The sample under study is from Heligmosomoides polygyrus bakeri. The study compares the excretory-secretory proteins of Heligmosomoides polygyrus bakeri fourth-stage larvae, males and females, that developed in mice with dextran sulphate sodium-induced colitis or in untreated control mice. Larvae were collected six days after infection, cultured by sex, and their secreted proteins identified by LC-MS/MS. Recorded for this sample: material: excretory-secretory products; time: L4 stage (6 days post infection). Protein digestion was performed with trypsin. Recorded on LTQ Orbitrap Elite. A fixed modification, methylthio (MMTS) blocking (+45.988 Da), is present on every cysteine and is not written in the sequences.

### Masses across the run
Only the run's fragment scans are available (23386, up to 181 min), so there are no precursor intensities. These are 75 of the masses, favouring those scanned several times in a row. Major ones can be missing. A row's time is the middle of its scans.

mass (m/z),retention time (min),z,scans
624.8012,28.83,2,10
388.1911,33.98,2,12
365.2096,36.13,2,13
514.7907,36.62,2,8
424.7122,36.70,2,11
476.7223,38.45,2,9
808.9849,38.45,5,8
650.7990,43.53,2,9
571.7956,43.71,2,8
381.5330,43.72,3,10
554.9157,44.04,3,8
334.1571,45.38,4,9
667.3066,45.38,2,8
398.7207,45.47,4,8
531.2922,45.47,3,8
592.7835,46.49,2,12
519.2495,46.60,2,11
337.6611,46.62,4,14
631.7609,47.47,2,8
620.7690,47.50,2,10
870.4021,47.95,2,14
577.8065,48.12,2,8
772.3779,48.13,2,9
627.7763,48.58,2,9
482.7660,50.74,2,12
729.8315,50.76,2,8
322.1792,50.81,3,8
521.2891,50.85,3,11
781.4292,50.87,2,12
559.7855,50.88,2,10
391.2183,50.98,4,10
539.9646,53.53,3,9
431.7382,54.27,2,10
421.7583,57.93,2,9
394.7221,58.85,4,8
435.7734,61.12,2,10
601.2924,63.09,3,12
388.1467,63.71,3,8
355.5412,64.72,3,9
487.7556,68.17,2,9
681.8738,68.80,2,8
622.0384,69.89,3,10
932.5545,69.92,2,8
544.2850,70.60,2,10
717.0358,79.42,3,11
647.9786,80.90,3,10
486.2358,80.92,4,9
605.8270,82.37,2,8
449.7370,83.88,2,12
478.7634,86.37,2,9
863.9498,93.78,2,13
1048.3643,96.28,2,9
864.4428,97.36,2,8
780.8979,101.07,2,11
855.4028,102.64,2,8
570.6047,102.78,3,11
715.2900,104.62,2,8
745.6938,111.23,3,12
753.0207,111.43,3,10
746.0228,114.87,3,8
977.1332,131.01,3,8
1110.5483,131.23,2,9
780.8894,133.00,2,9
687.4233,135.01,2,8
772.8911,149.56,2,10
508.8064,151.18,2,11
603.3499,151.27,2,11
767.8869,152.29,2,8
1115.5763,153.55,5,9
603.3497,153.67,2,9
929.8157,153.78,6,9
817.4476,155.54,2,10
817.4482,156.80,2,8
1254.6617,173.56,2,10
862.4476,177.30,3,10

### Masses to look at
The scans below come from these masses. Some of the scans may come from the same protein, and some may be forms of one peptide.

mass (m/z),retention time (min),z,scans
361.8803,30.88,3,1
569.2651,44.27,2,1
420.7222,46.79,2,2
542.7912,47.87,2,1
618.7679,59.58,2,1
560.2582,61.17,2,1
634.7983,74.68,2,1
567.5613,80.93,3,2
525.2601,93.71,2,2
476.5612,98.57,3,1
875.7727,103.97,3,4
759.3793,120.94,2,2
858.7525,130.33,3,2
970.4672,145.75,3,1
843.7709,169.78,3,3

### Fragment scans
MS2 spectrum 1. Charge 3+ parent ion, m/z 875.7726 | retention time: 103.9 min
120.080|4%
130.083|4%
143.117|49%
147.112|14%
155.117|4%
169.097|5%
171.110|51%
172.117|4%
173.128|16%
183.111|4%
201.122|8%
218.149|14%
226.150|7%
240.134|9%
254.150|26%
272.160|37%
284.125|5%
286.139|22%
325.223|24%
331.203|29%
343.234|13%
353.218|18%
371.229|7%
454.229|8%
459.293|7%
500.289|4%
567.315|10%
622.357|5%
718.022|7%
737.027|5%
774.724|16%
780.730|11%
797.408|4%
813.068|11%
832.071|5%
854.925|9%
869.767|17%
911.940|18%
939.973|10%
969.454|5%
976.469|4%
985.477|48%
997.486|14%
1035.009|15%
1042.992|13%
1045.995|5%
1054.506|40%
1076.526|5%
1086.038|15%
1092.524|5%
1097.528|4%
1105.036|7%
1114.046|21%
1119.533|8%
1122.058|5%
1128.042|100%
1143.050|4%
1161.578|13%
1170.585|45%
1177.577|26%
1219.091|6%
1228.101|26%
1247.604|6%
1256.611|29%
Identified fragments: no assignments
Proposed sequence: no confident match

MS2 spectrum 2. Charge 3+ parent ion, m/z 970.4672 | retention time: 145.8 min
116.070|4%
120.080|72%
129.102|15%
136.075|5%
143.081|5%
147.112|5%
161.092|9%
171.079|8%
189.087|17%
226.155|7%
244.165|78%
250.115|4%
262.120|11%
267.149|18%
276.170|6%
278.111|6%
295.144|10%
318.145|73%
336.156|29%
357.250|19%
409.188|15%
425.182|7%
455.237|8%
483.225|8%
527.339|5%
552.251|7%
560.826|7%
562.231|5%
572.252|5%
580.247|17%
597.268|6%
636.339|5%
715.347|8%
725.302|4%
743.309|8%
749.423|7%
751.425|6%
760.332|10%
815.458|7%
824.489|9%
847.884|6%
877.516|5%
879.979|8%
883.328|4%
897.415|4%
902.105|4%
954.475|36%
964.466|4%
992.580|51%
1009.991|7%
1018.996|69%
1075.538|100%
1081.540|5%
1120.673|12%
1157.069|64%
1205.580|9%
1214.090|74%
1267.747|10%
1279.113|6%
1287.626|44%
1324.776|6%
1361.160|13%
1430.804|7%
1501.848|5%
Identified fragments: 147.11 y1 +K, 244.17 y2 +P, 357.25 y3 +L, 824.49 y8, 992.58 y10 +PA, 1120.67 y11 +K, 1267.75 y12 +F, 1430.80 y13 +Y, 1501.85 y14 +A, 751.43 y14^2, 815.46 y15^2 +Q, 879.98 y16^2 +E, 954.48 y17^2 +C, 1019.00 y18^2 +E, 1075.54 y19^2 +L, 1157.07 y20^2 +Y, 1214.09 y21^2 +N, 1287.63 y22^2 +F, 1361.16 y23^2 +F, 189.09 b2 +ST, 336.16 b3 +F, 483.23 b4 +F, 597.27 b5 +N, 760.33 b6 +Y, 129.10 y1-H2O, 226.16 y2-H2O, 877.52 y9-H2O, 1009.99 y18-H2O^2, 1205.58 y21-NH3^2, 1279.11 y22-NH3^2, 171.08 b2-H2O, 318.15 b3-H2O, 580.25 b5-NH3, 743.31 b6-NH3, 161.09 a2, 964.47 p-H2O^3, 262.12 int(FN), 267.15 int(FF-CO), 276.17 int(FK), 295.14 int(FF), 409.19 int(FFN), 425.18 int(FNY), 572.25 int(FFNY), 120.08 immonium F, 136.08 immonium Y
Proposed sequence: STFFNYLECEQAYFKPAPAEAVLPK, probability 0.99
From: Transthyretin-like family protein (HPBE_LOCUS13621, A0A183FYB3)

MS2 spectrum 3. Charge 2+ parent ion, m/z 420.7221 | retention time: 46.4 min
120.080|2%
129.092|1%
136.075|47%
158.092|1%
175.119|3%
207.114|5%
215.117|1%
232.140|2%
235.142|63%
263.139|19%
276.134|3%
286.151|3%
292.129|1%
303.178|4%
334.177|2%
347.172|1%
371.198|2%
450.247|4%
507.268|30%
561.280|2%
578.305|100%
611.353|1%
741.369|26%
Identified fragments: 175.12 y1 +R, 232.14 y2 +G, 303.18 y3 +A, 450.25 y4 +F, 507.27 y5 +G, 578.31 y6 +A, 741.37 y7 +Y, 263.14 b2 +VY, 334.18 b3 +A, 158.09 y1-NH3, 215.12 y2-NH3, 286.15 y3-NH3, 561.28 y6-NH3, 235.14 a2, 276.13 int(AGF), 292.13 int(YAG), 347.17 int(AGFA), 120.08 immonium F, 136.08 immonium Y
Proposed sequence: VYAGFAGR, probability 0.99
From: Transthyretin-like family protein (HPBE_LOCUS13621, A0A183FYB3)

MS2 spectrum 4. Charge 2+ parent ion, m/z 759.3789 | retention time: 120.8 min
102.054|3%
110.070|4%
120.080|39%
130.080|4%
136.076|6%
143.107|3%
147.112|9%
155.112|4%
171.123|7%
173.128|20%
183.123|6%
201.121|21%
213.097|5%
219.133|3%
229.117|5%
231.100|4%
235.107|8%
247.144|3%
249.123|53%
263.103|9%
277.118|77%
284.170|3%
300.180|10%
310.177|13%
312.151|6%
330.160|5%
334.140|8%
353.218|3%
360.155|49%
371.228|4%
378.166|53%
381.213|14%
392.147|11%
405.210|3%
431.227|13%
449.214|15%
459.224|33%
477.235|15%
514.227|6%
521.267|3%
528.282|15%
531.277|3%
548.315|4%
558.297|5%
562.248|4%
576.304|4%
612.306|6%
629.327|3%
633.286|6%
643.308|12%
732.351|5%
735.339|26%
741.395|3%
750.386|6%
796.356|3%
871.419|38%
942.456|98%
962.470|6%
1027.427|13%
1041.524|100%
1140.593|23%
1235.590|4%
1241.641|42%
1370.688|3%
Identified fragments: 147.11 y1 +K, 310.18 y2 +Y, 381.21 y3 +A, 528.28 y4 +F, 643.31 y5 +D, 871.42 y7 +LD, 942.46 y8 +A, 1041.52 y9 +V, 521.27 y9^2, 1140.59 y10 +V, 1241.64 y11 +T, 1370.69 y12 +E, 277.12 b2 +FE, 378.17 b3 +T, 477.24 b4 +V, 576.30 b5 +V, 360.16 b3-H2O, 459.22 b4-H2O, 558.30 b5-H2O, 629.33 b6-H2O, 249.12 a2, 173.13 int(TV-CO), 201.12 int(TV), 229.12 int(LD), 231.10 int(ET), 235.11 int(AY), 263.10 int(DF), 334.14 int(DFA), 371.23 int(TVVA), 102.05 immonium E, 120.08 immonium F, 136.08 immonium Y
Proposed sequence: FETVVALDDFAYK, probability 0.99
From: Ground-like domain-containing protein (HPBE_LOCUS8523, A0A3P7YZA4)

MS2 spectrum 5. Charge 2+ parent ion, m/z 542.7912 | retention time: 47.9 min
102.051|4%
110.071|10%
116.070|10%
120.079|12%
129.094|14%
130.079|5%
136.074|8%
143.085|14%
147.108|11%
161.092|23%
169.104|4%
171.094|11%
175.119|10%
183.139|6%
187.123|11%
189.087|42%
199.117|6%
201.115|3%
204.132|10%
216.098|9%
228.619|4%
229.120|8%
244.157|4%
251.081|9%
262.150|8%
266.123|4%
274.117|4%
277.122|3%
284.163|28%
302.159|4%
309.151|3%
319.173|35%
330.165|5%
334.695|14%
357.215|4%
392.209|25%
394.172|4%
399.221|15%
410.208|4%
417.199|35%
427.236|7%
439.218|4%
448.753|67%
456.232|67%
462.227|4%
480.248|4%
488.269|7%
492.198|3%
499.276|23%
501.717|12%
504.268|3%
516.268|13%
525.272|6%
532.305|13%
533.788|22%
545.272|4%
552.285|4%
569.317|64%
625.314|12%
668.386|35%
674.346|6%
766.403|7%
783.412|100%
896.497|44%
Identified fragments: 175.12 y1 +R, 262.15 y2 +S, 319.17 y3 +G, 456.23 y4 +H, 569.32 y5 +L, 668.39 y6 +V, 334.70 y6^2, 783.41 y7 +D, 392.21 y7^2, 896.50 y8 +I, 448.75 y8^2, 499.28 y9^2 +T, 189.09 b2 +ST, 417.20 b4 +ID, 516.27 b5 +V, 766.40 b7 +LH, 552.29 y5-NH3, 284.16 b3-H2O, 161.09 a2, 488.27 a5, 533.79 p-H2O^2, 229.12 int(ID), 330.17 int(TID), 110.07 immonium H
Proposed sequence: STIDVLHGSR, probability 0.99
From: DB domain-containing protein (A0A183G4M8)

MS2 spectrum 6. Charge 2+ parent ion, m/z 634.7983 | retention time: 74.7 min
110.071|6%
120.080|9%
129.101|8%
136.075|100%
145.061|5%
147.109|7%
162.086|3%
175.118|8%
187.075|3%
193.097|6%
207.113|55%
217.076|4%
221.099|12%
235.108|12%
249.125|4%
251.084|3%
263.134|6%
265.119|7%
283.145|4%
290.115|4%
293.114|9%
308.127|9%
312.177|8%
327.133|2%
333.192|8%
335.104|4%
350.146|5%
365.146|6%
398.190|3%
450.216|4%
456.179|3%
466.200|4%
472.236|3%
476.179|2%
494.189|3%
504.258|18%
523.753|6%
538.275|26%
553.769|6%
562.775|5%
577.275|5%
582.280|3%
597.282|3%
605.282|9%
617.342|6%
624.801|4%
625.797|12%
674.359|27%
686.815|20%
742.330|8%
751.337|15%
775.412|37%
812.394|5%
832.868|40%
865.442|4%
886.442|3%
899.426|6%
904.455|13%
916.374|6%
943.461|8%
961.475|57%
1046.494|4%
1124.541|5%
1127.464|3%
Identified fragments: 333.19 y2 +WK, 504.26 y4 +GN, 617.34 y5 +L, 674.36 y6 +G, 775.41 y7 +T, 904.46 y8 +E, 961.48 y9 +G, 1124.54 y10 +Y, 562.78 y10^2, 145.06 b2 +SG, 308.13 b3 +Y, 365.15 b4 +G, 494.19 b5 +E, 129.10 y1-H2O, 886.44 y8-H2O, 943.46 y9-H2O, 472.24 y9-H2O^2, 553.77 y10-H2O^2, 582.28 y11-H2O^2, 290.12 b3-H2O, 476.18 b5-H2O, 625.80 p-H2O^2, 136.08 immonium Y
Proposed sequence: SGYGETGLGNWK, probability 0.99
From: PRKCSH_1 domain-containing protein (HPBE_LOCUS2508, A0A183F8L5)

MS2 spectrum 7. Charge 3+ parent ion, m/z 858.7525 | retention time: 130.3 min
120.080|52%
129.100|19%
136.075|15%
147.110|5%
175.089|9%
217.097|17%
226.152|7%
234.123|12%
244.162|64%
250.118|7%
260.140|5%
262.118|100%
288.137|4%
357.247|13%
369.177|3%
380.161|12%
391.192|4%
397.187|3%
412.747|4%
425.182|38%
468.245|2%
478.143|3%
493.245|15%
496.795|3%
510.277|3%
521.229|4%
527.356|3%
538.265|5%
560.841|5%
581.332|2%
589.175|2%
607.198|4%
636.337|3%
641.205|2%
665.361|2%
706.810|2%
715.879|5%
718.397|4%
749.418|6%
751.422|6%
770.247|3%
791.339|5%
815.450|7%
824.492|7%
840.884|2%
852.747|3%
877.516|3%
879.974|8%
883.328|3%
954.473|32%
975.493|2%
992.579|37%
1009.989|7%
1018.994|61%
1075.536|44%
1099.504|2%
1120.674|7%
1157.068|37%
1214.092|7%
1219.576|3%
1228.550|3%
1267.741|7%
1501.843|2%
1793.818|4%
Relative to scan 2, this peptide measures about 335.14 Da lighter. Recurring here: that scan's y14^2, y15^2, y16^2, y17^2, y18^2, y19^2, y20^2 and y21^2. Shifted by that mass: that scan's b5 to 262.12 (b2 here), b6 to 425.18 (b3 here).
Identified fragments: 147.11 y1 +K, 244.16 y2 +P, 357.25 y3 +L, 527.36 y5 +AV, 824.49 y8 +PAE, 412.75 y8^2, 992.58 y10 +PA, 496.80 y10^2, 1120.67 y11 +K, 560.84 y11^2, 1267.74 y12 +F, 1501.84 y14 +AY, 751.42 y14^2, 815.45 y15^2 +Q, 879.97 y16^2 +E, 954.47 y17^2 +C, 1018.99 y18^2 +E, 1075.54 y19^2 +L, 1157.07 y20^2 +Y, 1214.09 y21^2 +N, 262.12 b2 +FN, 425.18 b3 +Y, 538.27 b4 +L, 877.52 y9-H2O, 1009.99 y18-H2O^2, 234.12 a2, 397.19 a3, 852.75 p-H2O^3, 369.18 int(APAE), 468.25 int(PAEAV), 478.14 int(CEQA), 581.33 int(PAEAVL), 120.08 immonium F, 136.08 immonium Y
Proposed sequence: FNYLECEQAYFKPAPAEAVLPK, probability 0.99
From: Transthyretin-like family protein (HPBE_LOCUS13621, A0A183FYB3)

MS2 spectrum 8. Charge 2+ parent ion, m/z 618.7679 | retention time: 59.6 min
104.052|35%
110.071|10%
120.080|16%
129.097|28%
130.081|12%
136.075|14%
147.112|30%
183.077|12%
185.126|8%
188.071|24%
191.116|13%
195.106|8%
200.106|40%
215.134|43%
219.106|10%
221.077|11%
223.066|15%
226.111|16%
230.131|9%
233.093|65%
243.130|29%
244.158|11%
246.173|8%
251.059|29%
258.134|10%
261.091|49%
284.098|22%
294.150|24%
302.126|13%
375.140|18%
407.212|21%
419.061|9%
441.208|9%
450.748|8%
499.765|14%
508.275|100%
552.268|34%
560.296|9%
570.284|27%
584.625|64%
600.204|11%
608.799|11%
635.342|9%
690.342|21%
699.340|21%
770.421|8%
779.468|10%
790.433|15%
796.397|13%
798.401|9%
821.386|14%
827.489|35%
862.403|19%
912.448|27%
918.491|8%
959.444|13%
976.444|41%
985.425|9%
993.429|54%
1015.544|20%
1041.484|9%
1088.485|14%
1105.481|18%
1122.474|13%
Identified fragments: 147.11 y1 +K, 294.15 y2 +M[+15.9949], 699.34 y5 +EYL, 862.40 y6 +Y, 976.44 y7 +N, 1105.48 y8 +E, 261.09 b2 +ME, 375.14 b3 +N, 635.34 y5-CH4SO, 798.40 y6-CH4SO, 912.45 y7-CH4SO, 1041.48 y8-CH4SO, 233.09 a2, 104.05 immonium M, 136.08 immonium Y
Proposed sequence: MENYEYLM[+15.9949]K, probability 0.99
From: ShKT domain-containing protein (HPBE_LOCUS3711, A0A183FC18)

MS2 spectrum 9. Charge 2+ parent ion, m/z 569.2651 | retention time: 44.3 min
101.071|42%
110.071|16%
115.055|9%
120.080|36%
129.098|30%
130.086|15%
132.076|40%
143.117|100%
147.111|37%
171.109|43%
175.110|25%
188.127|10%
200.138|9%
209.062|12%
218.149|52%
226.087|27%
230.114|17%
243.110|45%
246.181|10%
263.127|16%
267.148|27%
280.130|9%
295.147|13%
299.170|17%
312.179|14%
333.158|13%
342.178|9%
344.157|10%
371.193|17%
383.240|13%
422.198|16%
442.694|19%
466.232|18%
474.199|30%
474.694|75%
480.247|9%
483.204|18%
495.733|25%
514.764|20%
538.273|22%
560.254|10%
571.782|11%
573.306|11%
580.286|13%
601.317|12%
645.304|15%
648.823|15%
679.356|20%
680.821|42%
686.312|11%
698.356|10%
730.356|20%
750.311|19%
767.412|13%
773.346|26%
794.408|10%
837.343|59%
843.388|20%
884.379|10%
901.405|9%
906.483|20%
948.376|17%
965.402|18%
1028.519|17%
Identified fragments: 147.11 y1 +K, 246.18 y2 +V, 383.24 y3 +H, 601.32 y5 +AM[+15.9949], 750.31 y6 +C, 837.34 y7 +S, 965.40 y8 +Q, 483.20 y8^2, 299.17 b3 +GLQ, 130.09 y1-NH3, 686.31 y6-CH4SO, 773.35 y7-CH4SO, 901.41 y8-CH4SO, 948.38 y8-NH3, 474.20 y8-H2O^2, 474.69 y8-NH3^2, 143.12 a2, 101.07 immonium Q, 110.07 immonium H
Proposed sequence: GLQSCAM[+15.9949]HVK at M+2, probability 0.90
From: ShKT domain-containing protein (HPBE_LOCUS3711, A0A183FC18)

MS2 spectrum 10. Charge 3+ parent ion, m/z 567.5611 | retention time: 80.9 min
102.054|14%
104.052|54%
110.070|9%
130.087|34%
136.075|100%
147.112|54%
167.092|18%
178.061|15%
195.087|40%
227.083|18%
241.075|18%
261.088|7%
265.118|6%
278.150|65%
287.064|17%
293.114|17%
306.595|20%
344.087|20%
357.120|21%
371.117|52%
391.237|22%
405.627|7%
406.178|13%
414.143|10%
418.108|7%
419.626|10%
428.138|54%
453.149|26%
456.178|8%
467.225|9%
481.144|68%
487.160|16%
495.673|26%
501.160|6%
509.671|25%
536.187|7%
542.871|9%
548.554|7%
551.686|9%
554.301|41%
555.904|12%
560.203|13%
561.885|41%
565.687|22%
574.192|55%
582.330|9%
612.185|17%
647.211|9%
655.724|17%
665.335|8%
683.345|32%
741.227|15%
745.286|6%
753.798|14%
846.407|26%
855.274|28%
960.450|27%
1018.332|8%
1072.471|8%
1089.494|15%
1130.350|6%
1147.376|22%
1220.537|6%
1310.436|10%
Identified fragments: 147.11 y1 +K, 278.15 y2 +M, 391.24 y3 +L, 554.30 y4 +Y, 683.35 y5 +E, 846.41 y6 +Y, 960.45 y7 +N, 1089.49 y8 +E, 1220.54 y9 +M, 753.80 y11^2 +CH, 548.55 y12^3 +H, 195.09 b2 +GH, 344.09 b3 +C, 481.14 b4 +H, 241.08 b4^2, 612.19 b5 +M, 306.60 b5^2, 741.23 b6 +E, 371.12 b6^2, 855.27 b7 +N, 428.14 b7^2, 1018.33 b8 +Y, 509.67 b8^2, 1147.38 b9 +E, 574.19 b9^2, 1310.44 b10 +Y, 655.72 b10^2, 130.09 y1-NH3, 665.34 y5-H2O, 1072.47 y8-NH3, 745.29 y11-NH3^2, 419.63 b7-NH3^2, 501.16 b8-NH3^2, 1130.35 b9-NH3, 647.21 b10-NH3^2, 167.09 a2, 453.15 a4, 561.89 p-NH3^3, 261.09 int(ME), 265.12 int(YE-CO), 287.06 int(HC), 293.11 int(YE), 456.18 int(YEY), 102.05 immonium E, 104.05 immonium M, 110.07 immonium H, 136.08 immonium Y
Proposed sequence: GHCHMENYEYLMK, probability 0.99
From: ShKT domain-containing protein (HPBE_LOCUS3711, A0A183FC18)

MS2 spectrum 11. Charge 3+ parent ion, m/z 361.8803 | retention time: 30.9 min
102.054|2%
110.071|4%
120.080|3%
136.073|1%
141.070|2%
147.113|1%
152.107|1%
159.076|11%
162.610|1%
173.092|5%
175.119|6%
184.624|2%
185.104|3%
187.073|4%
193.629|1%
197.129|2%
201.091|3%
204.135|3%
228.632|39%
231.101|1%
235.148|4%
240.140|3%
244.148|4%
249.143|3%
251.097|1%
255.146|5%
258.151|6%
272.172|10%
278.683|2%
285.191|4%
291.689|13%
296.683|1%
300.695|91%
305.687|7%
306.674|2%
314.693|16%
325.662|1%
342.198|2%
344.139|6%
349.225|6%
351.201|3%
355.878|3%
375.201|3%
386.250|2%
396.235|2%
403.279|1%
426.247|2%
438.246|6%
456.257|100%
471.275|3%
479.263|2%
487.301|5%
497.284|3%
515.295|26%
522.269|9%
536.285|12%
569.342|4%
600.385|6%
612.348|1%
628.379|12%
Identified fragments: no assignments
Proposed sequence: unidentified

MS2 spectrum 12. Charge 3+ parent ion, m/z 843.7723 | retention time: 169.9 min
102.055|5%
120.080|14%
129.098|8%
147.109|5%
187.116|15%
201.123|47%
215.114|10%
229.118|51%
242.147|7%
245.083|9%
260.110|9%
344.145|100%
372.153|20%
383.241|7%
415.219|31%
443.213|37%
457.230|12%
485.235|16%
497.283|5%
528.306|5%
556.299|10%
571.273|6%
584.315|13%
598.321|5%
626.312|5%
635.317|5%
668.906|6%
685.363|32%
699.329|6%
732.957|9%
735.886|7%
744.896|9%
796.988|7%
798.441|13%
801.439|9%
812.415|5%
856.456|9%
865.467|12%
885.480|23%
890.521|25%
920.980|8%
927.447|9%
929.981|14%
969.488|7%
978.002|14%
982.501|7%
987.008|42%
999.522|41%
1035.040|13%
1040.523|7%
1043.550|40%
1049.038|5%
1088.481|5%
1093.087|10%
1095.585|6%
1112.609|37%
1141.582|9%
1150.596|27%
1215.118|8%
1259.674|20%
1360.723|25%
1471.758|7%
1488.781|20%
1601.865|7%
Identified fragments: 383.24 y3 +HVK, 497.28 y4 +N, 584.32 y5 +S, 685.36 y6 +T, 798.44 y7 +I, 885.48 y8 +S, 999.52 y9 +N, 1112.61 y10 +L, 1259.67 y11 +F, 1360.72 y12 +T, 1488.78 y13 +Q, 744.90 y13^2, 1601.87 y14 +I, 801.44 y14^2, 865.47 y15^2 +Q, 929.98 y16^2 +E, 987.01 y17^2 +N, 1043.55 y18^2 +I, 1093.09 y19^2 +V, 1150.60 y20^2 +D, 1215.12 y21^2 +E, 229.12 b2 +VE, 344.15 b3 +D, 443.21 b4 +V, 556.30 b5 +I, 927.45 b8 +NEQ, 1040.52 b9 +I, 982.50 y9-NH3, 1095.59 y10-NH3, 1471.76 y13-NH3, 735.89 y13-H2O^2, 856.46 y15-H2O^2, 920.98 y16-H2O^2, 978.00 y17-H2O^2, 1035.04 y18-NH3^2, 201.12 a2, 415.22 a4, 528.31 a5, 372.15 int(NEQ), 457.23 int(EDVI), 485.24 int(INEQ), 102.06 immonium E, 120.08 immonium F
Proposed sequence: VEDVINEQIQTFLNSITSNHVK at M+1, probability 0.99
From: DB domain-containing protein (A0A183G4M8)

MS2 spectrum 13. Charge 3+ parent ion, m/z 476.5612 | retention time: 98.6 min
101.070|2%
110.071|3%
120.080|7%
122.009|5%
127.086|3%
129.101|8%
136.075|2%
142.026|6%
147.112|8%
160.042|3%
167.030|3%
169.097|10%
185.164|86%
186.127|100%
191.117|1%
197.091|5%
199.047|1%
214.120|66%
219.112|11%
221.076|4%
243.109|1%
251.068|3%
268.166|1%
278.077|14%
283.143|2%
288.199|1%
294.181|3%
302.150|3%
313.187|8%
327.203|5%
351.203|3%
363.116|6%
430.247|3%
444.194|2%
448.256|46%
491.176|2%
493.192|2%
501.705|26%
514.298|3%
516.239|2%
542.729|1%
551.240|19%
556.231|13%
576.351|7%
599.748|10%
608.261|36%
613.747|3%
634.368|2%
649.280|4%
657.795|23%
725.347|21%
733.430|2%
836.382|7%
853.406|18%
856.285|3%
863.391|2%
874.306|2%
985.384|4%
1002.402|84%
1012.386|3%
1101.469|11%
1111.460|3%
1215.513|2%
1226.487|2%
Identified fragments: no assignments
Proposed sequence: unknown

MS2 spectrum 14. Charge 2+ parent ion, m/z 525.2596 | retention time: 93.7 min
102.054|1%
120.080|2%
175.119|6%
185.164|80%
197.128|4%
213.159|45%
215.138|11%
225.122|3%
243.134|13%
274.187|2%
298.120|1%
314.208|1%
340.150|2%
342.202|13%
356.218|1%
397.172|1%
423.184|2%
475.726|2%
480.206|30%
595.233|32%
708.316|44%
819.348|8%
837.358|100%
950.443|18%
Identified fragments: 175.12 y1 +R, 274.19 y2 +V, 423.18 y3 +C, 480.21 y4 +G, 595.23 y5 +D, 298.12 y5^2, 708.32 y6 +L, 837.36 y7 +E, 950.44 y8 +L, 475.73 y8^2, 213.16 b2 +VL, 342.20 b3 +E, 819.35 y7-H2O, 185.16 a2, 314.21 a3, 215.14 int(LE-CO), 225.12 int(LE-H2O), 243.13 int(LE), 356.22 int(LEL), 102.05 immonium E
Proposed sequence: VLELDGCVR, probability 0.99
From: Transthyretin-like family protein (HPBE_LOCUS13621, A0A183FYB3)

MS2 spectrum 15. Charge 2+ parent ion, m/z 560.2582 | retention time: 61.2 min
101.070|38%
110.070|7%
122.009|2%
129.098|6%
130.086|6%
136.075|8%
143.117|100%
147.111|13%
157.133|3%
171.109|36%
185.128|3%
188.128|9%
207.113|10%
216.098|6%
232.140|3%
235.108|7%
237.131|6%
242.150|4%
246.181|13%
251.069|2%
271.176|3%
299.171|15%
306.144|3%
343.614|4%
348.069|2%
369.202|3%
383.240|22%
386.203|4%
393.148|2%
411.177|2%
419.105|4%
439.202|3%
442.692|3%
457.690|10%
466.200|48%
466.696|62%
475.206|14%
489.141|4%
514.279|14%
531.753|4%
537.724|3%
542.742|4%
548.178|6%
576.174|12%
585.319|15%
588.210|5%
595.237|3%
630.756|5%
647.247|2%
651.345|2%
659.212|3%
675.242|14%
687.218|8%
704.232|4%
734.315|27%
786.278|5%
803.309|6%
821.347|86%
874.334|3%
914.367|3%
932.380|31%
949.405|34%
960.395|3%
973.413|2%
Identified fragments: 147.11 y1 +K, 246.18 y2 +V, 383.24 y3 +H, 514.28 y4 +M, 585.32 y5 +A, 734.32 y6 +C, 821.35 y7 +S, 411.18 y7^2, 949.41 y8 +Q, 475.21 y8^2, 531.75 y9^2 +L, 299.17 b3 +GLQ, 386.20 b4 +S, 874.33 b8, 973.41 b9 +V, 130.09 y1-NH3, 932.38 y8-NH3, 466.20 y8-H2O^2, 466.70 y8-NH3^2, 143.12 a2, 271.18 a3, 216.10 int(QS), 242.15 int(LQ), 489.14 int(CAMH), 101.07 immonium Q, 110.07 immonium H
Proposed sequence: GLQSCAMHVK, probability 0.99
From: ShKT domain-containing protein (HPBE_LOCUS3711, A0A183FC18)

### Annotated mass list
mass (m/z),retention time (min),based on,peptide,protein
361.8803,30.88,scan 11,unknown,-
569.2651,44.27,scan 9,GLQSCAM[+15.9949]HVK at M+2,ShKT domain-containing protein (A0A183FC18)
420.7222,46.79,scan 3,VYAGFAGR,Transthyretin-like family protein (A0A183FYB3)
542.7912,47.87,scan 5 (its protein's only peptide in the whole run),STIDVLHGSR,DB domain-containing protein (A0A183G4M8) (rests on one peptide)
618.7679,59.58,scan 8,MENYEYLM[+15.9949]K,ShKT domain-containing protein (A0A183FC18)
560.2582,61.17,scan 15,GLQSCAMHVK,ShKT domain-containing protein (A0A183FC18)
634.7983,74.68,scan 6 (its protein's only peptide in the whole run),SGYGETGLGNWK,PRKCSH_1 domain-containing protein (A0A183F8L5) (rests on one peptide)
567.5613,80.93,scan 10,GHCHMENYEYLMK,ShKT domain-containing protein (A0A183FC18)
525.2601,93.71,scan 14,VLELDGCVR,Transthyretin-like family protein (A0A183FYB3)
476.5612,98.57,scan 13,unknown,-
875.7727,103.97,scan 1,unknown,-
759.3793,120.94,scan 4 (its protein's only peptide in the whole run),FETVVALDDFAYK,Ground-like domain-containing protein (A0A3P7YZA4) (rests on one peptide)
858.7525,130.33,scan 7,FNYLECEQAYFKPAPAEAVLPK,Transthyretin-like family protein (A0A183FYB3)
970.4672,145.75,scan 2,STFFNYLECEQAYFKPAPAEAVLPK,Transthyretin-like family protein (A0A183FYB3)
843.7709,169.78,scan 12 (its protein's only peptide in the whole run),VEDVINEQIQTFLNSITSNHVK at M+1,DB domain-containing protein (A0A183G4M8) (rests on one peptide)

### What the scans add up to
- Scans 2, 3, 7 and 14: 4 peptides of Transthyretin-like family protein (HPBE_LOCUS13621, A0A183FYB3). These scans cover residues 20-28, 72-79 and 106-130 of its 130 residues.
- Scans 5 and 12: 2 peptides of DB domain-containing protein (A0A183G4M8). These scans cover residues 23-32 and 128-149 of its 196 residues.
- Scans 8, 9, 10 and 15: 3 peptides of ShKT domain-containing protein (HPBE_LOCUS3711, A0A183FC18). These scans cover residues 29-38 and 40-52 of its 66 residues.